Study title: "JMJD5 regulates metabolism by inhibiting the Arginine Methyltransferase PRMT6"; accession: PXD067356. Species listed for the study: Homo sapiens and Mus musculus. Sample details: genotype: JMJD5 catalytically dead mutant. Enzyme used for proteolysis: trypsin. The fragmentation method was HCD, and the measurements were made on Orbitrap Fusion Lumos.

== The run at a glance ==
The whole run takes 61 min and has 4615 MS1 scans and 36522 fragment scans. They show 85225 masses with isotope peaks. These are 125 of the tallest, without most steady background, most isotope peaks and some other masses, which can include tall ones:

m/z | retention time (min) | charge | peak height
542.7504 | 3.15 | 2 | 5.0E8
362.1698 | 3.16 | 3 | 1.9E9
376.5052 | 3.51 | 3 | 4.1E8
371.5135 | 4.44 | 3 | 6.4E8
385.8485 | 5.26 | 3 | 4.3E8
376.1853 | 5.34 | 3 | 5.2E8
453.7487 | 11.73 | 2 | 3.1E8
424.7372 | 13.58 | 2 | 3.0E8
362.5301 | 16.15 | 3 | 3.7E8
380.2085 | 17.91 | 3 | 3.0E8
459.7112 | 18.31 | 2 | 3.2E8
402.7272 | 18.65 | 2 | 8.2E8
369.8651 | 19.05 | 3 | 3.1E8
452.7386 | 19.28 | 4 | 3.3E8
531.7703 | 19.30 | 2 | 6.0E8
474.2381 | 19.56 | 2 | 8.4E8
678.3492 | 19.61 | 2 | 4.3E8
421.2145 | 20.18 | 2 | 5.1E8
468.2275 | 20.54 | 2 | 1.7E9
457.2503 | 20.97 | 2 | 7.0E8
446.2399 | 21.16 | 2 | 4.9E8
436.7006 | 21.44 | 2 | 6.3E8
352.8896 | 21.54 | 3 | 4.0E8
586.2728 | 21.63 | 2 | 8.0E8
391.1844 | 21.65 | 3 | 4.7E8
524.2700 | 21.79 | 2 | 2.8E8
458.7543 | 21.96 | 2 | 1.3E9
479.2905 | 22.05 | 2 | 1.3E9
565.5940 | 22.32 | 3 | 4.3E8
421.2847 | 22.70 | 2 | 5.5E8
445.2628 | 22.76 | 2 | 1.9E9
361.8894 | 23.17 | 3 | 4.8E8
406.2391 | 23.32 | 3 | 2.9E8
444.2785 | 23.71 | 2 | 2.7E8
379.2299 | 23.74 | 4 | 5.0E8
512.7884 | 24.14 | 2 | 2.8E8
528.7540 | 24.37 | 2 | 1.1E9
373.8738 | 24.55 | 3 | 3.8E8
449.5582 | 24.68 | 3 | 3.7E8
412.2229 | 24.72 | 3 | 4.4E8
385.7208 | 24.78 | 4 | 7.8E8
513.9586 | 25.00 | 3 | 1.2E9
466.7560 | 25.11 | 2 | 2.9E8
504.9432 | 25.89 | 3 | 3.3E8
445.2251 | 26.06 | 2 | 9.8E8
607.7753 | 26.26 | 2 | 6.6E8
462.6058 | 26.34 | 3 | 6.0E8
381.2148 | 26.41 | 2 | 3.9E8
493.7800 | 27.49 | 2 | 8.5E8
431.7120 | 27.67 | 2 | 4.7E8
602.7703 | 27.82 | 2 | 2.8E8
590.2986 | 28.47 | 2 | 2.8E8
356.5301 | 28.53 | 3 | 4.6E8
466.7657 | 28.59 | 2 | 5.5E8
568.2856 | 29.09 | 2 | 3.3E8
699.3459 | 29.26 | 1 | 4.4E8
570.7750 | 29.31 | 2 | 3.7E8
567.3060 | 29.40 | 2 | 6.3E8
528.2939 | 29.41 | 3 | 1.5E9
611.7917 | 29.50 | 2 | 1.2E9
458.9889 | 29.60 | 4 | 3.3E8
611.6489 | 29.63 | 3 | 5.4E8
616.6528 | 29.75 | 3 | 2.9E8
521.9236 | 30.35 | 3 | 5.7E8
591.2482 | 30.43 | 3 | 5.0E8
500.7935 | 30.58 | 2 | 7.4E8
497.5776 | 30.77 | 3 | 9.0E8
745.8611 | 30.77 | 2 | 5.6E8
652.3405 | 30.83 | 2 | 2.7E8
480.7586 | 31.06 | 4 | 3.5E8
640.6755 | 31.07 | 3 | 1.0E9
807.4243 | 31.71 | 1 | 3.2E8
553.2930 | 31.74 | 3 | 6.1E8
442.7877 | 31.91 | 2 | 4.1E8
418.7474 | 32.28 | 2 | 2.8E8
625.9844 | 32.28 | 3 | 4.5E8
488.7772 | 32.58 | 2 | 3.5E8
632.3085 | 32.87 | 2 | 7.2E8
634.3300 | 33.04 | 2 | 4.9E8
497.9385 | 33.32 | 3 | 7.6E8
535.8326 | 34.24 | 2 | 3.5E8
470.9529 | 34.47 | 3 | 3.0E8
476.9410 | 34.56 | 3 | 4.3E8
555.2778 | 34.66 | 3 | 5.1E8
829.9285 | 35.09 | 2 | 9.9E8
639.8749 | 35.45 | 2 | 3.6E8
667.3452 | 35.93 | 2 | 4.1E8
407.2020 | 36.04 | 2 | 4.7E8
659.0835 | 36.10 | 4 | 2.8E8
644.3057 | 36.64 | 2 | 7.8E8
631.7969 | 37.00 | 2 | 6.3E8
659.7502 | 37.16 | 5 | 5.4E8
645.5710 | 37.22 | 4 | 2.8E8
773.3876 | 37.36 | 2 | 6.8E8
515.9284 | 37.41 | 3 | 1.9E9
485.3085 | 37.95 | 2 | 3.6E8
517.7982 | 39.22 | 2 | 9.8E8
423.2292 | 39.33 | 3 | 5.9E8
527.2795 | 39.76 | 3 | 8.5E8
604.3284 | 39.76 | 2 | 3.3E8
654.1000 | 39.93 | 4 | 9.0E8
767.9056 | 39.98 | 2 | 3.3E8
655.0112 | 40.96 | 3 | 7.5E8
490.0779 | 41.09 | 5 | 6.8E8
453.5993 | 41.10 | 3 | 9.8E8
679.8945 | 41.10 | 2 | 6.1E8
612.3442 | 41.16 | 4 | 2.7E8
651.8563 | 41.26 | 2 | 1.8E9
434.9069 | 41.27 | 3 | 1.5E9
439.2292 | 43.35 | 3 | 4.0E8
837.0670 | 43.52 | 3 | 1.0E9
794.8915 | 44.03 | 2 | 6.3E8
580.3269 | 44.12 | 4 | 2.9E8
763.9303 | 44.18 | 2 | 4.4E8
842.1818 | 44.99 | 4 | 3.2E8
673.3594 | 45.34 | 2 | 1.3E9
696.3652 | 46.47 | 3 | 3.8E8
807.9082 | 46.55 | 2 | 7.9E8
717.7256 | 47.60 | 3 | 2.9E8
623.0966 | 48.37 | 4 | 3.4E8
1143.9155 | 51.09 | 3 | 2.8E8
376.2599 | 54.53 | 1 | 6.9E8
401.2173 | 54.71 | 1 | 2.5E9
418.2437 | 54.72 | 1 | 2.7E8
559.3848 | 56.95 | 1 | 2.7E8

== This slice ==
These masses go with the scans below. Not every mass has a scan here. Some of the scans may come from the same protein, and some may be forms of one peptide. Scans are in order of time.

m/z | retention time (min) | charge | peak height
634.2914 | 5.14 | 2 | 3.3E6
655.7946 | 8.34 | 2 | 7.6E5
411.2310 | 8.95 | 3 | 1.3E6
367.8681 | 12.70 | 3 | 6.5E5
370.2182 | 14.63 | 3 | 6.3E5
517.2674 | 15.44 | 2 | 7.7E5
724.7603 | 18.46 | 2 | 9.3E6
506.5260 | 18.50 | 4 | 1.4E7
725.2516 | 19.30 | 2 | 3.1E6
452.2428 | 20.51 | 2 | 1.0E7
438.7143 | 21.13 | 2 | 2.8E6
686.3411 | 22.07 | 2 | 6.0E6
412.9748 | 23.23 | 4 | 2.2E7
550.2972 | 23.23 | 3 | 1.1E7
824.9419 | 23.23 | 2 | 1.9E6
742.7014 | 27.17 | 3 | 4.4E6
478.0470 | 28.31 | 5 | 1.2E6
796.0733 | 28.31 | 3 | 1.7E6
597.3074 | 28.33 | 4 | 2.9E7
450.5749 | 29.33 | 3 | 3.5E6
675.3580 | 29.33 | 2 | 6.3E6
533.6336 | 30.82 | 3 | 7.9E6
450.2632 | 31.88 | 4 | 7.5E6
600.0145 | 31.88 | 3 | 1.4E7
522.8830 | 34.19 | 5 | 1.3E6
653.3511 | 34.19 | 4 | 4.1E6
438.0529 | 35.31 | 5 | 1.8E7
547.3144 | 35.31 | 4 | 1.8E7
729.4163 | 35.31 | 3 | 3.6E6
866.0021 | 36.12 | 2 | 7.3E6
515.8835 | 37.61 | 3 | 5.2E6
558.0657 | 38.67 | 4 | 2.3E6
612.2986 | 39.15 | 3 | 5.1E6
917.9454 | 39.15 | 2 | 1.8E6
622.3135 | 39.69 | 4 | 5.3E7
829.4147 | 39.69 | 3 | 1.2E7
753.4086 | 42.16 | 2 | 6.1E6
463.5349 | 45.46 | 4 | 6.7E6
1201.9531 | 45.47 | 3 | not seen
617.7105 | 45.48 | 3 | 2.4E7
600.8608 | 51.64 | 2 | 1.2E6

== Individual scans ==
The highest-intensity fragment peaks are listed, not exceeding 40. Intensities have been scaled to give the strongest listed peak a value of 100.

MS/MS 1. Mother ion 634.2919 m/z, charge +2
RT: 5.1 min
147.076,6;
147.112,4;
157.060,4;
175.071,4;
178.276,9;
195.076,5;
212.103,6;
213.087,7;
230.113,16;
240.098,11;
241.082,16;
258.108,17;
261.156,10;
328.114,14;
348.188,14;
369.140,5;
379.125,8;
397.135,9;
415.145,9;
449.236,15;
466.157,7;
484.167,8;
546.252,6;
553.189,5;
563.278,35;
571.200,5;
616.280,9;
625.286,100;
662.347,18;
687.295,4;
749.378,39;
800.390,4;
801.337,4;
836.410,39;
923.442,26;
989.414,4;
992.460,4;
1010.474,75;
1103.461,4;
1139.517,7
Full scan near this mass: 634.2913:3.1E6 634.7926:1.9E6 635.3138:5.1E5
Peptide: QESSSSVNTSNK
P(correct): 0.99
Close rivals: none
Protein: Tyrosine-protein phosphatase non-receptor type 13 (PTPN13, Q12923)
Labelled peaks: 147.076 SS-CO internal, 147.112 y1, 157.060 SS-H2O internal, 175.071 SS internal, 230.113 a2, 240.098 b2-H2O, 241.082 b2-NH3, 258.108 b2, 261.156 y2, 328.114 b3-NH3, 348.188 y3, 415.145 b4-NH3, 449.236 y4, 546.252 y5-NH3, 563.278 y5, 625.286 parent-H2O++, 662.347 y6, 687.295 b7-H2O, 749.378 y7, 801.337 b8-H2O, 836.410 y8, 923.442 y9, 989.414 b10-H2O, 992.460 y10-H2O, 1010.474 y10, 1103.461 b11-H2O, 1139.517 y11

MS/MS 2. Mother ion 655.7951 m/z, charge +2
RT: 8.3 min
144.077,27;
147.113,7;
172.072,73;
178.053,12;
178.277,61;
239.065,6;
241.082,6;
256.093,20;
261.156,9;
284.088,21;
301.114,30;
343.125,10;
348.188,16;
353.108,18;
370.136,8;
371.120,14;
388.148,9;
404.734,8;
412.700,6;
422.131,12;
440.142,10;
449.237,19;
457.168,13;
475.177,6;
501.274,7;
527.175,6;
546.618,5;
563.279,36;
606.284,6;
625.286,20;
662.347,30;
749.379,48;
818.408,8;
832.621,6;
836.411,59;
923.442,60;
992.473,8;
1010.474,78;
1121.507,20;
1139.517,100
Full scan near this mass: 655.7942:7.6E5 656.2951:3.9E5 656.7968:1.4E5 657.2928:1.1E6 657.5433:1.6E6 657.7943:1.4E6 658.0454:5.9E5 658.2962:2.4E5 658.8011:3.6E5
Compared with scan 1, the neutral mass is about 43.01 Da heavier. Recurring here: scan 1's y4, y5, y6, y7, y8, y9, y10 and y11. Moved by the same mass: that scan's b2 to 301.114.
Peptide: (+43.01)-QESSSSVNTSNK
P(correct): 0.90
Close rivals: none
Protein: Tyrosine-protein phosphatase non-receptor type 13 (PTPN13, Q12923)
Labelled peaks: 144.077 a1, 147.113 y1, 172.072 b1, 261.156 y2, 284.088 b2-NH3, 301.114 b2, 348.188 y3, 370.136 b3-H2O, 371.120 b3-NH3, 388.148 b3, 449.237 y4, 457.168 b4-H2O, 475.177 b4, 563.279 y5, 662.347 y6, 749.379 y7, 818.408 y8-H2O, 836.411 y8, 923.442 y9, 992.473 y10-H2O, 1010.474 y10, 1121.507 y11-H2O, 1139.517 y11

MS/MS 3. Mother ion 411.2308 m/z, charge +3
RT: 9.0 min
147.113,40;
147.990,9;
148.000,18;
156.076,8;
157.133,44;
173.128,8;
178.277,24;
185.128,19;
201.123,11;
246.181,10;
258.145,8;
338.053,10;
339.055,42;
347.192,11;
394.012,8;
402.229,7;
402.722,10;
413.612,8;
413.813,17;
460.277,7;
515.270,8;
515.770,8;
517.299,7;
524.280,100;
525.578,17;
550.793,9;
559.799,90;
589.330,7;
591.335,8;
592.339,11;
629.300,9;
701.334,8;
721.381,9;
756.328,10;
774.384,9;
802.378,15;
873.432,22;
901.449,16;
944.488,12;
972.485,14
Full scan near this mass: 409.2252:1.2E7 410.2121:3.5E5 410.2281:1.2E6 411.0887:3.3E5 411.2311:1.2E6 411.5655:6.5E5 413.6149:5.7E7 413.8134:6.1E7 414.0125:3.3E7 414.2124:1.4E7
Peptide: LAGSSGR(+14.02)GGQTVK
P(correct): 0.35
Close rivals: none
Protein: Plakophilin-2 (PKP2, Q99959), if the peptide is right
Labelled peaks: 147.113 y1, 157.133 a2, 173.128 TV-CO internal, 185.128 b2, 201.123 TV internal, 246.181 y2, 258.145 y5-NH3++, 515.270 y11-H2O++, 515.770 y11-NH3++, 524.280 y11++, 550.793 y12-H2O++, 559.799 y12++, 589.330 y6

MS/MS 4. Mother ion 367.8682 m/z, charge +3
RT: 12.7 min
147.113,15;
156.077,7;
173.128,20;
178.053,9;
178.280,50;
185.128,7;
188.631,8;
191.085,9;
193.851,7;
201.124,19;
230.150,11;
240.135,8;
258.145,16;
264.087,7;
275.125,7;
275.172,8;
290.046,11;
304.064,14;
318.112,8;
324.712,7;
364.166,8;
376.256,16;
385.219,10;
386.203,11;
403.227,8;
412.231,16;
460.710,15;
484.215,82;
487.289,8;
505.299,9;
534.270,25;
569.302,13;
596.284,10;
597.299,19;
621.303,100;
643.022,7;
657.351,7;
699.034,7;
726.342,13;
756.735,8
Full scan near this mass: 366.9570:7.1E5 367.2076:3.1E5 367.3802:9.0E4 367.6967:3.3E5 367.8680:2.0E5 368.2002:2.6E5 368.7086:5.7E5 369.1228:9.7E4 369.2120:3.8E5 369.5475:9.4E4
Peptide: (-17.03)-QTRDLETKK
P(correct): 0.95
Close rivals: none
Protein: Plakophilin-2 (PKP2, Q99959)
Labelled peaks: 147.113 y1, 188.631 y3++, 376.256 y3, 385.219 RDL internal, 484.215 b4, 487.289 y4-H2O, 505.299 y4, 569.302 a5, 597.299 b5, 726.342 b6

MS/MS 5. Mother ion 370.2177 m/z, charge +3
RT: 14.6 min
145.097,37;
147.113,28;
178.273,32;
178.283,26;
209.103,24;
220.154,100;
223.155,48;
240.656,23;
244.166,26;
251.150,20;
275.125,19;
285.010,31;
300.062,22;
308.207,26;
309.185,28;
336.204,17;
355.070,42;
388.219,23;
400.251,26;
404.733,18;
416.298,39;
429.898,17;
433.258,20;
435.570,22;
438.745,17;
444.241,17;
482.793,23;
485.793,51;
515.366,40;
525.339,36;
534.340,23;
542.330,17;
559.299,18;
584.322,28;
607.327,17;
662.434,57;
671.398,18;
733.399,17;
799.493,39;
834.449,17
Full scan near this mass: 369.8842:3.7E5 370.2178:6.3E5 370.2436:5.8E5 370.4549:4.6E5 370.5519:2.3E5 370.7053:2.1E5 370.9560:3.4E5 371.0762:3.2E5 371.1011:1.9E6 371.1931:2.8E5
Peptide: TAHHFVIRK
P(correct): 0.99
Close rivals: none
Protein: Hamartin (TSC1, Q92574)
Labelled peaks: 145.097 a2, 147.113 y1, 400.251 y6++, 416.298 y3, 515.366 y4, 662.434 y5, 799.493 y6

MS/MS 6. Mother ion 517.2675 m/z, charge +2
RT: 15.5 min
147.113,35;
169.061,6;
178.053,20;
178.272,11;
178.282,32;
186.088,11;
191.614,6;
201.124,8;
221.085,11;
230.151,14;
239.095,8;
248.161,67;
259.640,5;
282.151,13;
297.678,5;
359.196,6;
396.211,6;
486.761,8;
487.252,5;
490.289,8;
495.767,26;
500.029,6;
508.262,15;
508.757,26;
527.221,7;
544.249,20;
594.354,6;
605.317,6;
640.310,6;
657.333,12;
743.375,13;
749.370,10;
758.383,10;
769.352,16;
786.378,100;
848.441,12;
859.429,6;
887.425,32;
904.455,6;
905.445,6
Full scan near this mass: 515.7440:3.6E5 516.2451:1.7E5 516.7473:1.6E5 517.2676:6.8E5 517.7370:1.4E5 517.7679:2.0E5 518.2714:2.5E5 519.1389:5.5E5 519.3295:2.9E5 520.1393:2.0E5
Peptide: (+43.01)-QTRDLETK
P(correct): 0.80
Close rivals: none
Protein: Plakophilin-2 (PKP2, Q99959), if the peptide is right
Labelled peaks: 147.113 y1, 230.151 y2-H2O, 248.161 y2, 359.196 y3-H2O, 490.289 y4, 508.262 parent-H2O++, 508.757 parent-NH3++, 527.221 b4-NH3, 544.249 b4, 605.317 y5, 640.310 b5-NH3, 657.333 b5, 758.383 a6, 769.352 b6-NH3, 786.378 b6, 859.429 a7, 887.425 b7

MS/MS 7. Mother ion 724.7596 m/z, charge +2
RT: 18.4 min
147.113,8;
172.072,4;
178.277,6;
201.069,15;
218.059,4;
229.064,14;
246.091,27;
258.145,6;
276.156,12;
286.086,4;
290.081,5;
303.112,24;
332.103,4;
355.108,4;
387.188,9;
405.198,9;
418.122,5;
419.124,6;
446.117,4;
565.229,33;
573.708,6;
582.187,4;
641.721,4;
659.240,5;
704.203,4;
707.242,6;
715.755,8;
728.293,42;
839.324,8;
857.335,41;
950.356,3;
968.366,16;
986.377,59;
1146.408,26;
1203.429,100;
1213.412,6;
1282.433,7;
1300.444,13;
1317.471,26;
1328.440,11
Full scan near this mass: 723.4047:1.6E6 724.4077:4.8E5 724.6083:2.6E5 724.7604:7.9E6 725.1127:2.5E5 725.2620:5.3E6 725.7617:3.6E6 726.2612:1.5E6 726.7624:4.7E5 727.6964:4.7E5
Peptide: MNGC(+57.02)EEYC(+57.02)EEK
P(correct): 0.99
Close rivals: none
Protein: Tyrosine-protein phosphatase non-receptor type 13 (PTPN13, Q12923)
Labelled peaks: 147.113 y1, 172.072 NG internal, 218.059 GC(+57.02) internal, 229.064 b2-NH3, 246.091 b2, 258.145 y2-H2O, 276.156 y2, 286.086 b3-NH3, 290.081 C(+57.02)E internal, 303.112 b3, 332.103 NGC(+57.02) internal, 387.188 y3-H2O, 405.198 y3, 419.124 C(+57.02)EE internal, 446.117 b4-NH3, 565.229 y4, 573.708 y8++, 582.187 C(+57.02)EEY internal, 659.240 y10++, 704.203 b6-NH3, 715.755 parent-H2O++, 728.293 y5, 839.324 y6-H2O, 857.335 y6, 968.366 y7-H2O, 986.377 y7, 1146.408 y8, 1203.429 y9, 1300.444 y10-NH3, 1317.471 y10

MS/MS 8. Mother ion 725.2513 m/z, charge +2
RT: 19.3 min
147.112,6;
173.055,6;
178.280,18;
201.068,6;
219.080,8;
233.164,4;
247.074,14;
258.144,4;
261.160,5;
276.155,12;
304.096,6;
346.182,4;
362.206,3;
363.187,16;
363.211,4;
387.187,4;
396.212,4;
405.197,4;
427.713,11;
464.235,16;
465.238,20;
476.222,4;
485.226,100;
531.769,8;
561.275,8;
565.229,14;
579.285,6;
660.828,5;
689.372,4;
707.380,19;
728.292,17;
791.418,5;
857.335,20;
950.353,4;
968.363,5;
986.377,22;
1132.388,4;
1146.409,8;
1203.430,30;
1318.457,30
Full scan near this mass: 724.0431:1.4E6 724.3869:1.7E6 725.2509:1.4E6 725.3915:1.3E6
Compared with scan 7, this peptide measures about 0.98 Da heavier. Shared peaks include scan 7's y2, y3, y4, y5, y6, y7, y8 and y9. Moved by the same mass: that scan's b2 to 247.074, b3 to 304.096, y10 to 1318.457.
Peptide: MN(+0.98)GC(+57.02)EEYC(+57.02)EEK
P(correct): 0.99
Close rivals: none
Protein: Tyrosine-protein phosphatase non-receptor type 13 (PTPN13, Q12923)
Labelled peaks: 147.112 y1, 173.055 N(+0.98)G internal, 219.080 a2, 247.074 b2, 258.144 y2-H2O, 276.155 y2, 304.096 b3, 387.187 y3-H2O, 405.197 y3, 565.229 y4, 728.292 y5, 857.335 y6, 968.363 y7-H2O, 986.377 y7, 1146.409 y8, 1203.430 y9, 1318.457 y10

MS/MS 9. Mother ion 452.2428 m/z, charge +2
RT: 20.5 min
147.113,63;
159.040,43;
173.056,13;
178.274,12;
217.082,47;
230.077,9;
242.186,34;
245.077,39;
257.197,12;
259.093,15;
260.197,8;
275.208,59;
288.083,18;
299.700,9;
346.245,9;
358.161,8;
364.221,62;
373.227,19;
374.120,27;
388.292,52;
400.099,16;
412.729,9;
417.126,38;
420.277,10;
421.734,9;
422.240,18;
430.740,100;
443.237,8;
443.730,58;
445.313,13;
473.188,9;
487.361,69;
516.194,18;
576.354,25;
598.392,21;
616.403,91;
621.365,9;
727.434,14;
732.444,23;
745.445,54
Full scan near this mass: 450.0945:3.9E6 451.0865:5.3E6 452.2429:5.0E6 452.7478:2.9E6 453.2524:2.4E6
Peptide: (+43.01)-DEEVLKK
P(correct): 0.90
Close rivals: none
Protein: Spliceosome RNA helicase DDX39B (DDX39B, Q13838) (or a close relative)
Labelled peaks: 147.113 y1, 159.040 b1, 242.186 LK internal, 257.197 y2-H2O, 259.093 EE internal, 275.208 y2, 288.083 b2, 299.700 y5-H2O++, 358.161 EEV internal, 364.221 y6-H2O++, 373.227 y6++, 388.292 y3, 417.126 b3, 443.237 parent-H2O++, 443.730 parent-NH3++, 487.361 y4, 516.194 b4, 598.392 y5-H2O, 616.403 y5, 727.434 y6-H2O, 745.445 y6

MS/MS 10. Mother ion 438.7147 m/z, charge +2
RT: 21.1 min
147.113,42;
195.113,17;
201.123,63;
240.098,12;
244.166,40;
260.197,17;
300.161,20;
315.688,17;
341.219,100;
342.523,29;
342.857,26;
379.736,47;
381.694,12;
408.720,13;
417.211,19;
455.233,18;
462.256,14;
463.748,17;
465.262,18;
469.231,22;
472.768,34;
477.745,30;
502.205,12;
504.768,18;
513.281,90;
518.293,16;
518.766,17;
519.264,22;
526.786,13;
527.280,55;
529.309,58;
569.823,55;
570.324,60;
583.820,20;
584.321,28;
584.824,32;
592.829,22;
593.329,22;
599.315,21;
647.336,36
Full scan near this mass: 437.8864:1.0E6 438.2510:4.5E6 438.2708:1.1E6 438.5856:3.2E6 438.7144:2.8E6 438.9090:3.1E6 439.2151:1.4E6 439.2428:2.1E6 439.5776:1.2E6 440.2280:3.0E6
Peptide: (+43.01)-AYHSLKD
P(correct): 0.35
Close rivals: none
Protein: Plakophilin-2 (PKP2, Q99959), if the peptide is right
Labelled peaks: 300.161 y5++, 381.694 y6++, 462.256 y4, 502.205 b4, 599.315 y5

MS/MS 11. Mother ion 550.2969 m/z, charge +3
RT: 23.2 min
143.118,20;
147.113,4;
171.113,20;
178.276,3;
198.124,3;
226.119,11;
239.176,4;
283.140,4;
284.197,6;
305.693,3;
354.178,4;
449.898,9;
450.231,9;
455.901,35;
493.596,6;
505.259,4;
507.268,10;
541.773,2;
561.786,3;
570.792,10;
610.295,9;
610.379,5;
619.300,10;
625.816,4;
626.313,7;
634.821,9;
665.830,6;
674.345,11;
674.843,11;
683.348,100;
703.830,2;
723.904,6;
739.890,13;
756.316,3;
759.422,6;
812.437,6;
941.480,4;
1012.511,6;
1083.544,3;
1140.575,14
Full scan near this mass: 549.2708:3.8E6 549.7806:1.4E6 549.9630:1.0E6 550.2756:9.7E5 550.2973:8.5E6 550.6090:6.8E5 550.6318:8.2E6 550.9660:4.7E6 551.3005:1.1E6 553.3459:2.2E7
Peptide: AVIPQGAAESDGRIHK
P(correct): 0.99
Close rivals: none
Protein: Tyrosine-protein phosphatase non-receptor type 13 (PTPN13, Q12923)
Labelled peaks: 143.118 a2, 147.113 y1, 171.113 b2, 198.124 PQ-CO internal, 226.119 PQ internal, 283.140 PQG internal, 284.197 b3, 305.693 y5++, 354.178 PQGA internal, 455.901 y13+++, 493.596 y14+++, 561.786 y11-H2O++, 570.792 y11++, 610.379 y5, 625.816 y12-H2O++, 626.313 y12-NH3++, 634.821 y12++, 674.843 b14-NH3++, 739.890 y14++, 812.437 y7, 941.480 y8, 1012.511 y9, 1083.544 y10, 1140.575 y11

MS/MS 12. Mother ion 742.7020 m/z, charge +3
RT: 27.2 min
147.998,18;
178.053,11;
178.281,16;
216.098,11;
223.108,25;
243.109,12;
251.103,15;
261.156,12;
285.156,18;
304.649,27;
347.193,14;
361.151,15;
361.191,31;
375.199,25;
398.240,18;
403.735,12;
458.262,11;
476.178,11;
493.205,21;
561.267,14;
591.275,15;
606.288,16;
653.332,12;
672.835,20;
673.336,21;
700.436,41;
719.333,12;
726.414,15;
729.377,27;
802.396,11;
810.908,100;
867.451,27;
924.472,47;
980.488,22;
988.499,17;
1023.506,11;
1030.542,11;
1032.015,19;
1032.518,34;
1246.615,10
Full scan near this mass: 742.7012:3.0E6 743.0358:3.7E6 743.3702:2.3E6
Peptide: YSQNIYIQNRNIQTDNNK
P(correct): 0.99
Close rivals: none
Protein: Plakophilin-2 (PKP2, Q99959)
Labelled peaks: 216.098 SQ internal, 223.108 a2, 243.109 QN internal, 251.103 b2, 261.156 y2, 361.151 b3-H2O, 375.199 y3, 476.178 b4-NH3, 493.205 b4, 591.275 y5, 606.288 b5, 672.835 y11++, 673.336 y11++ M+1, 719.333 y6, 729.377 y12++, 802.396 y13-NH3++, 810.908 y13++, 867.451 y14++, 924.472 y15++, 988.499 y16++, 1023.506 y17-NH3++, 1032.015 y17++, 1032.518 y17++ M+1

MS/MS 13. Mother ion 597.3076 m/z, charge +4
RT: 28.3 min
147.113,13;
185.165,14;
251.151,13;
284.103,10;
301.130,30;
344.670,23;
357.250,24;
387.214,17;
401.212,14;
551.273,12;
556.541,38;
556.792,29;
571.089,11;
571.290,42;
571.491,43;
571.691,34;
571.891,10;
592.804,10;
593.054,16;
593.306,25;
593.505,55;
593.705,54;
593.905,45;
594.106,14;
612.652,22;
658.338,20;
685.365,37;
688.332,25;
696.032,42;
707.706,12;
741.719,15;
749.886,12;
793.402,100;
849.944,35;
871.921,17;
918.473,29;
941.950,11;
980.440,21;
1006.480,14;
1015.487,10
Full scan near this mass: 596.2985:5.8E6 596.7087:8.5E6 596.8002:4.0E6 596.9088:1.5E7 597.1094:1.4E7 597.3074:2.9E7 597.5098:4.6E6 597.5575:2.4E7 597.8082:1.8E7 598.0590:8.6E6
Peptide: YHIHHISEPTRQENWTPLK
P(correct): 0.99
Close rivals: none
Protein: Tyrosine-protein phosphatase non-receptor type 13 (PTPN13, Q12923)
Labelled peaks: 147.113 y1, 251.151 HI internal, 301.130 b2, 344.670 b5++, 357.250 y3, 401.212 b6++, 551.273 b4, 556.541 y18++++, 556.792 y18++++ M+1, 592.804 parent-H2O++++, 593.054 parent-NH3++++, 593.306 parent-NH3++++ M+1, 612.652 y15+++, 658.338 y16+++, 685.365 y11++, 688.332 b5, 696.032 y17+++, 741.719 y18+++, 749.886 y12++, 793.402 y13++, 849.944 y14++, 871.921 b14++, 918.473 y15++, 1006.480 b16-H2O++, 1015.487 b16++

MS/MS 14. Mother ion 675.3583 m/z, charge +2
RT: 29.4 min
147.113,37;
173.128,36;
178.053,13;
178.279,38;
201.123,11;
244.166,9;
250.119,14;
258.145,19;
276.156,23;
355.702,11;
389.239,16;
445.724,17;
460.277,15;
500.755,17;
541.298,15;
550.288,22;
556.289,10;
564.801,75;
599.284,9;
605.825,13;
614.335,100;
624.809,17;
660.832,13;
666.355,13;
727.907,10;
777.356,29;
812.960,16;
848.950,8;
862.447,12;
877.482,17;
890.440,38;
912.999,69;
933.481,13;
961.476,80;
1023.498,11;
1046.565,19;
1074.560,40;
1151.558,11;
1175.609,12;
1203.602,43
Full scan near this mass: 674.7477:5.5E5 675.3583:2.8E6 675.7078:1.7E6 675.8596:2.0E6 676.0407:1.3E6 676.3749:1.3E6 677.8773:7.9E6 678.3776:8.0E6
Peptide: RTSMETALALEK
P(correct): 0.90
Close rivals: none
Protein: F-box only protein 22 (FBXO22, Q8NEZ5)
Labelled peaks: 147.113 y1, 258.145 y2-H2O, 276.156 y2, 389.239 y3, 445.724 b8++, 460.277 y4, 666.355 parent-H2O++, 777.356 b7, 862.447 a8, 890.440 b8, 933.481 a9, 961.476 b9, 1046.565 a10, 1074.560 b10, 1175.609 a11, 1203.602 b11

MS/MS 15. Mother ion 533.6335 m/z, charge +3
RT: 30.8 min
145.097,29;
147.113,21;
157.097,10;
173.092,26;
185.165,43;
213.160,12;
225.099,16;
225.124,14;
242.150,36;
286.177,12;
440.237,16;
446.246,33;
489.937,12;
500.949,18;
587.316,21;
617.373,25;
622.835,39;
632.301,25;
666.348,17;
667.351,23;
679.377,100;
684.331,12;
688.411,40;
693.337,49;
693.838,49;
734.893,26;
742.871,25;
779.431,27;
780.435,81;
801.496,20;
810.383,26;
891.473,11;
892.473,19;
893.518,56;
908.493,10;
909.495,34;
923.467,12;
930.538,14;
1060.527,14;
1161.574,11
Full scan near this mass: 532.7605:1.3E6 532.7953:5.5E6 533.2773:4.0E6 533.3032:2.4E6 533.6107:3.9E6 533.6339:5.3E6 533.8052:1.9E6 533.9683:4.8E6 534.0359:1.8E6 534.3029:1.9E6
Peptide: LQLANEEIAQVRSK
P(correct): 0.99
Close rivals: none
Protein: Transforming acidic coiled-coil-containing protein 3 (TACC3, Q9Y6A5)
Labelled peaks: 147.113 y1, 225.124 b2-NH3, 242.150 b2, 587.316 y10++, 617.373 y5, 622.835 y11++, 679.377 y12++, 688.411 y6, 734.893 y13-NH3++, 801.496 y7, 930.538 y8
Probable second peptide in the scan: IVSHTHLGVNMFDK/3 at m/z 533.28, with 213.160 b2, 810.383 y7, 923.467 y8, 1060.527 y9, 1161.574 y10

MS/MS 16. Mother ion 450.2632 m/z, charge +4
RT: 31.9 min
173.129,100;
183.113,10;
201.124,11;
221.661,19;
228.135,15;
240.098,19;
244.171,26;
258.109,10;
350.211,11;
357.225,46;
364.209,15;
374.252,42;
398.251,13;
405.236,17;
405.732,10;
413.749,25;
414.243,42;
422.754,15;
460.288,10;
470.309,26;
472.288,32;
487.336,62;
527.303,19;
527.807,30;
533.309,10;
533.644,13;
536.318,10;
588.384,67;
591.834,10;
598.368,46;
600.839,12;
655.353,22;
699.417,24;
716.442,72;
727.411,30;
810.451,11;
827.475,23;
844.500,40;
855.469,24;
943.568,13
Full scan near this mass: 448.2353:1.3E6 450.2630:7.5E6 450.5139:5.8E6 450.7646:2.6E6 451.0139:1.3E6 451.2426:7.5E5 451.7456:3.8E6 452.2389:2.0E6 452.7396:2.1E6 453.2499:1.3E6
Peptide: SLRIQEQVQQTLARK
P(correct): 0.99
Close rivals: none
Protein: Plakophilin-2 (PKP2, Q99959)
Labelled peaks: 173.129 a2, 183.113 b2-H2O, 201.124 b2, 228.135 QV internal, 240.098 QE-H2O internal, 244.171 y4++, 258.109 QE internal, 350.211 y6-NH3++, 357.225 b3, 364.209 b6++, 374.252 y3, 398.251 RIQ internal, 413.749 y7-H2O++, 414.243 y7-NH3++, 422.754 y7++, 470.309 b4, 472.288 y8++, 487.336 y4, 527.807 y9-NH3++, 533.309 y13+++, 533.644 y13+++ M+1, 536.318 y9++, 588.384 y5, 591.834 y10-H2O++, 598.368 b5, 600.839 y10++, 699.417 y6-NH3, 716.442 y6, 727.411 b6, 827.475 y7-NH3, 844.500 y7, 855.469 b7, 943.568 y8

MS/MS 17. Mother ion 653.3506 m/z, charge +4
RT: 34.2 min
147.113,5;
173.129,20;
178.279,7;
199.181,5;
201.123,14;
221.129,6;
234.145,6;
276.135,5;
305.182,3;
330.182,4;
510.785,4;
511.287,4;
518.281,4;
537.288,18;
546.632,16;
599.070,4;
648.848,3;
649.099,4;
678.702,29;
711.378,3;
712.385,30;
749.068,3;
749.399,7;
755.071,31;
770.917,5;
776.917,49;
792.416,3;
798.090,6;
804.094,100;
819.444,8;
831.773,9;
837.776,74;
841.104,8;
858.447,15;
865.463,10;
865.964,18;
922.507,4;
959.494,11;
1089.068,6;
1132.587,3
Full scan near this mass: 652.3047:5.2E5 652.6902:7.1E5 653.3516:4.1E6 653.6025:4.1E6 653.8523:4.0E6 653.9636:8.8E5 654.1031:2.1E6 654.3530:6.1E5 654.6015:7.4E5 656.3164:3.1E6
Peptide: VTFQTPLRDPQTHRILSPSMASK
P(correct): 0.90
Close rivals: none
Protein: Transforming acidic coiled-coil-containing protein 3 (TACC3, Q9Y6A5)
Labelled peaks: 147.113 y1, 173.129 a2, 201.123 b2, 234.145 y2, 276.135 FQ internal, 305.182 y3, 330.182 b3-H2O, 518.281 y14+++, 648.848 parent-H2O++++, 649.099 parent-NH3++++, 678.702 y18+++, 712.385 y19+++, 755.071 y20+++, 776.917 y14++, 804.094 y21+++, 837.776 y22+++

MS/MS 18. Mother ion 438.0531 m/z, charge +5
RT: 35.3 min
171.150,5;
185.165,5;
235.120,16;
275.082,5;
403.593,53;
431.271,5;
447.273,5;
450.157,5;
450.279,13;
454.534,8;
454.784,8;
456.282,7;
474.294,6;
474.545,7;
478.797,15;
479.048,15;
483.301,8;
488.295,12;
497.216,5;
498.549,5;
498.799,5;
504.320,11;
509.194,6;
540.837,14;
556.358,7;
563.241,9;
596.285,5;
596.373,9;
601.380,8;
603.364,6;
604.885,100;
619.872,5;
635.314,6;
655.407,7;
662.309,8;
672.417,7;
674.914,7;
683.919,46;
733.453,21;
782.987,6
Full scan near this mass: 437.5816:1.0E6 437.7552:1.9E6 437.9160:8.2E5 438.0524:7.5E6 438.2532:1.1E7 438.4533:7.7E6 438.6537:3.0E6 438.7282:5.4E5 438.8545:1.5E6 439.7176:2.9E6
Peptide: NC(+57.02)PHIVVGTPGRILALARNK
P(correct): 0.99
Close rivals: none
Protein: Spliceosome RNA helicase DDX39B (DDX39B, Q13838)
Labelled peaks: 235.120 PH internal, 275.082 b2, 403.593 y11+++, 447.273 PHIV internal, 456.282 y13+++, 488.295 y4, 509.194 b4, 556.358 y10++, 596.373 y11-NH3++, 601.380 y5, 603.364 PHIVVG internal, 604.885 y11++, 655.407 y12++, 672.417 y6, 674.914 y13-H2O++, 683.919 y13++, 733.453 y14++, 782.987 y15++

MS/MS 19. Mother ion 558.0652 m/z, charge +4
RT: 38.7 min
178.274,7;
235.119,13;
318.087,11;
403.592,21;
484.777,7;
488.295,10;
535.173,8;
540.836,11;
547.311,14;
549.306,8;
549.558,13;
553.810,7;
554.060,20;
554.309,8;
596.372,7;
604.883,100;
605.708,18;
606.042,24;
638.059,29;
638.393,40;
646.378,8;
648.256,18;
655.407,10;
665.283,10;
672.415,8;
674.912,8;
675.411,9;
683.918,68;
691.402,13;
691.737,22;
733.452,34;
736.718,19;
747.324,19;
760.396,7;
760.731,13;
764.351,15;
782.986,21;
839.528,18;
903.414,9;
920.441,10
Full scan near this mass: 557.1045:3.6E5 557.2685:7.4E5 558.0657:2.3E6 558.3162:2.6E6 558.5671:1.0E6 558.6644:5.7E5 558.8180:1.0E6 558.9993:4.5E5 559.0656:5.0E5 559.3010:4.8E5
Relative to scan 18, the neutral mass is about 43.00 Da heavier. Shared peaks include scan 18's y4, y6, y11++, y11+++, y12++, y13++, y14++ and y15++. Moved by the same mass: that scan's b2 to 318.087.
Peptide: (+43.01)-NC(+57.02)PHIVVGTPGRILALARNK
P(correct): 0.70
Close rivals: none
Protein: Spliceosome RNA helicase DDX39B (DDX39B, Q13838), if the peptide is right
Labelled peaks: 235.119 PH internal, 318.087 b2, 403.592 y11+++, 488.295 y4, 535.173 b4-NH3, 553.810 parent-NH3++++, 596.372 y11-NH3++, 604.883 y11++, 605.708 y17+++, 606.042 y17+++ M+1, 638.059 y18+++, 638.393 y18+++ M+1, 648.256 b5-NH3, 655.407 y12++, 665.283 b5, 672.415 y6, 674.912 y13-H2O++, 675.411 y13-NH3++, 683.918 y13++, 691.402 y19+++, 691.737 y19+++ M+1, 733.452 y14++, 747.324 b6-NH3, 764.351 b6, 782.986 y15++, 839.528 y16++, 903.414 b8-NH3, 920.441 b8

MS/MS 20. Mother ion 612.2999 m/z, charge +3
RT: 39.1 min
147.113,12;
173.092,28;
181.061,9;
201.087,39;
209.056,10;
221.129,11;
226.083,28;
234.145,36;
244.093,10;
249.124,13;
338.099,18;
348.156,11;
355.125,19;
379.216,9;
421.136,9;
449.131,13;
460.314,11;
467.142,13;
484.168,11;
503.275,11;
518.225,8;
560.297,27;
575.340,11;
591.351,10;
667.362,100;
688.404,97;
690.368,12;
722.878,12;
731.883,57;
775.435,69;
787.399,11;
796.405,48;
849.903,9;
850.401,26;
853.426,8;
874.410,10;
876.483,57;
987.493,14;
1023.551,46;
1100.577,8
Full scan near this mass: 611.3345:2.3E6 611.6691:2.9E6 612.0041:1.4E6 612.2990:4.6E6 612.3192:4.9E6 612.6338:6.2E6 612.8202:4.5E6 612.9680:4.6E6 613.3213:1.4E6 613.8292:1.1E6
Peptide: ENEELTRIC(+57.02)DDLISK
P(correct): 0.99
Close rivals: none
Protein: Transforming acidic coiled-coil-containing protein 3 (TACC3, Q9Y6A5)
Labelled peaks: 147.113 y1, 226.083 b2-H2O, 234.145 y2, 244.093 b2, 355.125 b3-H2O, 460.314 y4, 484.168 b4-H2O, 560.297 y9++, 575.340 y5, 667.362 y11++, 690.368 y6, 722.878 y12-H2O++, 731.883 y12++, 787.399 y13-H2O++, 796.405 y13++, 850.401 y7, 853.426 y14++

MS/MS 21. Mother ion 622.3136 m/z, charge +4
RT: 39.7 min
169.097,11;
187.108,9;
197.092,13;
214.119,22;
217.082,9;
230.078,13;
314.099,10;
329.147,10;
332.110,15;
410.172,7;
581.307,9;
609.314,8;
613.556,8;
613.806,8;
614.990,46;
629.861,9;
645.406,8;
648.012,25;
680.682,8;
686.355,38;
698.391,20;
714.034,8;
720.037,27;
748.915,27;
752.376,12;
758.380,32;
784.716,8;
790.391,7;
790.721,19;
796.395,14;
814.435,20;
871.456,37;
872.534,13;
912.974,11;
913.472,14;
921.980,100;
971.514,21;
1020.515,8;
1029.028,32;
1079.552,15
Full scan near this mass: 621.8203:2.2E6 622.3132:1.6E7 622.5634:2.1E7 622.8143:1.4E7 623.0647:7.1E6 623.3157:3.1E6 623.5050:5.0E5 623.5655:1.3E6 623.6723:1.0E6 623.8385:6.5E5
Peptide: VNDTDVTNMTHTDAVNLLRAASK
P(correct): 0.99
Close rivals: none
Protein: Tyrosine-protein phosphatase non-receptor type 13 (PTPN13, Q12923)
Labelled peaks: 197.092 b2-NH3, 214.119 b2, 217.082 DT internal, 230.078 ND internal, 314.099 DTD-H2O internal, 329.147 b3, 332.110 DTD internal, 581.307 y16+++, 614.990 y17+++, 629.861 y12++, 645.406 y6, 648.012 y18+++, 686.355 y19+++, 698.391 y13++, 720.037 y20+++, 748.915 y14++, 758.380 y21+++, 796.395 y22+++, 814.435 y15++, 871.456 y16++, 872.534 y8, 912.974 y17-H2O++, 913.472 y17-NH3++, 921.980 y17++, 971.514 y18++, 1020.515 y19-NH3++, 1029.028 y19++, 1079.552 y20++

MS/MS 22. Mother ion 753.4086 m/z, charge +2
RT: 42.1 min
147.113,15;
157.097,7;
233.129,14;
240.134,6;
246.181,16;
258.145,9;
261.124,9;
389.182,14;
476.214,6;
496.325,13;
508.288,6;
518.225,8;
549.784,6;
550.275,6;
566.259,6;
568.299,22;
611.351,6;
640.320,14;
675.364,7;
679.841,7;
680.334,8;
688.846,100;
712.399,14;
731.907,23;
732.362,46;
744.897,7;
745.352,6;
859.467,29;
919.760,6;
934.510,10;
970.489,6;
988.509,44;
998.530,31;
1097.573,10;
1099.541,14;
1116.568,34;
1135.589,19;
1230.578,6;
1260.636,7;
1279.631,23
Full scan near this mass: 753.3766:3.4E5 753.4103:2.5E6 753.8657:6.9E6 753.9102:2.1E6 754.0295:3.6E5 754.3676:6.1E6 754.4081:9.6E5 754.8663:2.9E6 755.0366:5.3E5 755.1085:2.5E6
Peptide: (+43.01)-LTLHGLQQYYVK
P(correct): 0.85
Close rivals: none
Protein: Spliceosome RNA helicase DDX39B (DDX39B, Q13838) (or a close relative)
Labelled peaks: 147.113 y1, 157.097 b1, 240.134 b2-H2O, 246.181 y2, 258.145 b2, 508.288 b4, 568.299 y9++, 675.364 y11++, 744.897 parent-NH3++, 934.510 b8, 998.530 y8, 1097.573 b9, 1135.589 y9, 1260.636 b10

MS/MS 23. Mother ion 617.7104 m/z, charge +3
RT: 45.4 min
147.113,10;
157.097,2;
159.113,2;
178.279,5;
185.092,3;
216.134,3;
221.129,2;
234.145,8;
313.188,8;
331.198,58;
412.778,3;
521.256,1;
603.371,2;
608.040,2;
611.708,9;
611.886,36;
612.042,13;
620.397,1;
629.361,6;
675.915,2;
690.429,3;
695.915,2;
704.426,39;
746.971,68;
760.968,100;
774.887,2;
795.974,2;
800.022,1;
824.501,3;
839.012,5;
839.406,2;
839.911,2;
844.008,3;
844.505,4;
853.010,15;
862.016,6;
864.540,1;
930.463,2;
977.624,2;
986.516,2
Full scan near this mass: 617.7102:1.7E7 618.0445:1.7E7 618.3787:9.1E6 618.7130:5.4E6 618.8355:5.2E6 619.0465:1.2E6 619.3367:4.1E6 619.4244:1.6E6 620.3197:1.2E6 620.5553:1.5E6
Peptide: SVIRVLRGLLDQGIPSK
P(correct): 0.90
Close rivals: none
Protein: Tyrosine-protein phosphatase non-receptor type 13 (PTPN13, Q12923)
Labelled peaks: 147.113 y1, 157.097 y3-H2O++, 159.113 a2, 185.092 PS internal, 216.134 y2-H2O, 234.145 y2, 313.188 y3-H2O, 331.198 y3, 412.778 b7++, 603.371 b11-NH3++, 611.708 parent-H2O+++, 611.886 b11++, 612.042 parent-NH3+++, 629.361 y6, 675.915 b12++, 695.915 b13-NH3++, 704.426 b13++, 760.968 b14++, 824.501 y15-NH3++, 844.008 b16-H2O++, 844.505 b16-NH3++, 853.010 b16++, 864.540 b8-NH3, 977.624 b9-NH3

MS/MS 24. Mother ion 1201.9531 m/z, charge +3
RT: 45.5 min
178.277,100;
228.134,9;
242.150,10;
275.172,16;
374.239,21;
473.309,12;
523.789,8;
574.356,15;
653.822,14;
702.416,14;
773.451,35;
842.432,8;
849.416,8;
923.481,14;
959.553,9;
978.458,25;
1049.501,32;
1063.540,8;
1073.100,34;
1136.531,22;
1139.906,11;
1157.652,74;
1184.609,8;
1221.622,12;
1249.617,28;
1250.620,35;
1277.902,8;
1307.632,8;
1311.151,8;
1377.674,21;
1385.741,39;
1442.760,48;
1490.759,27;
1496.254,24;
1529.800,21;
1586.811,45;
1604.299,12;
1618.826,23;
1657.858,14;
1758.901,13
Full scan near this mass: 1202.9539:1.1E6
Peptide: SVRNYTQEASLGALQNLTAGSGPMPTSVAQTVVQK
P(correct): 0.99
Close rivals: none
Protein: Plakophilin-2 (PKP2, Q99959)
Labelled peaks: 228.134 NL internal, 242.150 LQ internal, 275.172 y2, 374.239 y3, 473.309 y4, 574.356 y5, 653.822 b12++, 702.416 y6, 773.451 y7, 849.416 b7, 923.481 b17++, 959.553 y9, 978.458 b8, 1049.501 b9, 1136.531 b10, 1157.652 y11, 1221.622 a11, 1249.617 b11, 1250.620 b11 M+1, 1377.674 b13, 1385.741 y13, 1442.760 y14, 1490.759 b14, 1529.800 y15, 1586.811 y16, 1618.826 b15, 1657.858 y17, 1758.901 y18

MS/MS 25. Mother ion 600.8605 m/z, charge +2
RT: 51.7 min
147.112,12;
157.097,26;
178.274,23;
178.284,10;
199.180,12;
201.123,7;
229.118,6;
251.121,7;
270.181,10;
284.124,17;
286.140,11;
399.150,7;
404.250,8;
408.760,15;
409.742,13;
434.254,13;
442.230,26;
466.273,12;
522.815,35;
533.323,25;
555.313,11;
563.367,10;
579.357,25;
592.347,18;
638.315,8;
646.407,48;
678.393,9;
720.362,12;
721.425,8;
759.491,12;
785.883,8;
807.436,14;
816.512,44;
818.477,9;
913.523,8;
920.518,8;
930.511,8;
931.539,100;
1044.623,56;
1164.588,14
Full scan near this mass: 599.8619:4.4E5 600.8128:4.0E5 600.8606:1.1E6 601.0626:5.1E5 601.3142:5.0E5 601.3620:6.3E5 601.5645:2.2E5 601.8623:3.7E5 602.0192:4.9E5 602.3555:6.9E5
Peptide: (+43.01)-IIDGLLVMRK
P(correct): 0.85
Close rivals: none
Protein: Peptidyl-prolyl cis-trans isomerase H (PPIH, O43447)
Labelled peaks: 147.112 y1, 157.097 b1, 201.123 ID-CO internal, 229.118 ID internal, 270.181 b2, 286.140 IDG internal, 408.760 y7++, 434.254 y3, 442.230 b4, 466.273 y8++, 522.815 y9++, 533.323 y4, 555.313 b5, 592.347 parent-NH3++, 646.407 y5, 759.491 y6, 816.512 y7, 913.523 y8-H2O, 931.539 y8, 1044.623 y9

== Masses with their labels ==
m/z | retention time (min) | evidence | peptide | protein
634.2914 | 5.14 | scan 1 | QESSSSVNTSNK | PTPN13
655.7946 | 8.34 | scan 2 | (+43.01)-QESSSSVNTSNK | PTPN13
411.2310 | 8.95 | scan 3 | LAGSSGR(+14.02)GGQTVK (only a guess) | PKP2, if the peptide is right
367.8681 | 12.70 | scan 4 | (-17.03)-QTRDLETKK | PKP2
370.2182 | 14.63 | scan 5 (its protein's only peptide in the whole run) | TAHHFVIRK | TSC1 (rests on one peptide)
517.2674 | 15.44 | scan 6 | (+43.01)-QTRDLETK (uncertain) | PKP2, if the peptide is right
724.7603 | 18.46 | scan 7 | MNGC(+57.02)EEYC(+57.02)EEK | PTPN13
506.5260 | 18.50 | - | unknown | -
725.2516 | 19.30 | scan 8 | MN(+0.98)GC(+57.02)EEYC(+57.02)EEK | PTPN13
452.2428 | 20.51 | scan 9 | (+43.01)-DEEVLKK | DDX39B (or a close relative)
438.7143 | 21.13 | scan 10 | (+43.01)-AYHSLKD (only a guess) | PKP2, if the peptide is right
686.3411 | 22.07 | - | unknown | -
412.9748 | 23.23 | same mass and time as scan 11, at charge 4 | AVIPQGAAESDGRIHK | PTPN13
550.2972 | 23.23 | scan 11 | AVIPQGAAESDGRIHK | PTPN13
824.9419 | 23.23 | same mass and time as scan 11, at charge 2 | AVIPQGAAESDGRIHK | PTPN13
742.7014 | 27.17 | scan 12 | YSQNIYIQNRNIQTDNNK | PKP2
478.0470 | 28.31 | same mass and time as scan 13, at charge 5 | YHIHHISEPTRQENWTPLK | PTPN13
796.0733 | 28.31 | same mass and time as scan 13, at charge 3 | YHIHHISEPTRQENWTPLK | PTPN13
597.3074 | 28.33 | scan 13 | YHIHHISEPTRQENWTPLK | PTPN13
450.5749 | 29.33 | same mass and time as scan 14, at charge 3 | RTSMETALALEK | FBXO22
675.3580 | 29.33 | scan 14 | RTSMETALALEK | FBXO22
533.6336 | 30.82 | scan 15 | LQLANEEIAQVRSK | TACC3
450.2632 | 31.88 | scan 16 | SLRIQEQVQQTLARK | PKP2
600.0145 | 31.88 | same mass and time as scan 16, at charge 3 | SLRIQEQVQQTLARK | PKP2
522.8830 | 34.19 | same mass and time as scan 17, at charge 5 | VTFQTPLRDPQTHRILSPSMASK | TACC3
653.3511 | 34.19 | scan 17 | VTFQTPLRDPQTHRILSPSMASK | TACC3
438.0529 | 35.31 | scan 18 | NC(+57.02)PHIVVGTPGRILALARNK | DDX39B
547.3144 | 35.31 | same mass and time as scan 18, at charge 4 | NC(+57.02)PHIVVGTPGRILALARNK | DDX39B
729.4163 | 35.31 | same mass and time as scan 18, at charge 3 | NC(+57.02)PHIVVGTPGRILALARNK | DDX39B
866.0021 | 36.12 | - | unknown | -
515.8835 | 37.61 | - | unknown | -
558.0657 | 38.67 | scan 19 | (+43.01)-NC(+57.02)PHIVVGTPGRILALARNK (uncertain) | DDX39B, if the peptide is right
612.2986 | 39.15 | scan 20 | ENEELTRIC(+57.02)DDLISK | TACC3
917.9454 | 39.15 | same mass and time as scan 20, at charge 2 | ENEELTRIC(+57.02)DDLISK | TACC3
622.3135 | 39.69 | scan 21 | VNDTDVTNMTHTDAVNLLRAASK | PTPN13
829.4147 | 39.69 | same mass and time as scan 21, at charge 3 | VNDTDVTNMTHTDAVNLLRAASK | PTPN13
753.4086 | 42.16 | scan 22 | (+43.01)-LTLHGLQQYYVK | DDX39B (or a close relative)
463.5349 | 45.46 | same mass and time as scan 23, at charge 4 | SVIRVLRGLLDQGIPSK | PTPN13
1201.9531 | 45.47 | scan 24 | SVRNYTQEASLGALQNLTAGSGPMPTSVAQTVVQK | PKP2
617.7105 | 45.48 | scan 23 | SVIRVLRGLLDQGIPSK | PTPN13
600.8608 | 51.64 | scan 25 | (+43.01)-IIDGLLVMRK | PPIH

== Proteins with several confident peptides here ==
- Scans 1, 2, 7, 8, 11, 13, 21 and 23: 6 peptides of Tyrosine-protein phosphatase non-receptor type 13 (PTPN13, Q12923). These scans cover residues 1339-1350, 1399-1414, 1753-1771, 1837-1859, 2119-2129 and 2199-2215 of its 2485 residues.
- Scans 4, 12, 16 and 24: 4 peptides of Plakophilin-2 (PKP2, Q99959). These scans cover residues 53-67, 448-456, 626-643 and 693-727 of its 881 residues. Scans 3, 6 and 10 may belong here too.
- Scans 9, 18 and 22: 3 peptides of Spliceosome RNA helicase DDX39B (DDX39B, Q13838). These scans cover residues 157-183 and 257-268 of its 428 residues. 2 of the peptides could also come from a close relative. Scan 19 may belong here too.
- Scans 15, 17 and 20: 3 peptides of Transforming acidic coiled-coil-containing protein 3 (TACC3, Q9Y6A5). These scans cover residues 55-77, 775-788 and 820-834 of its 838 residues.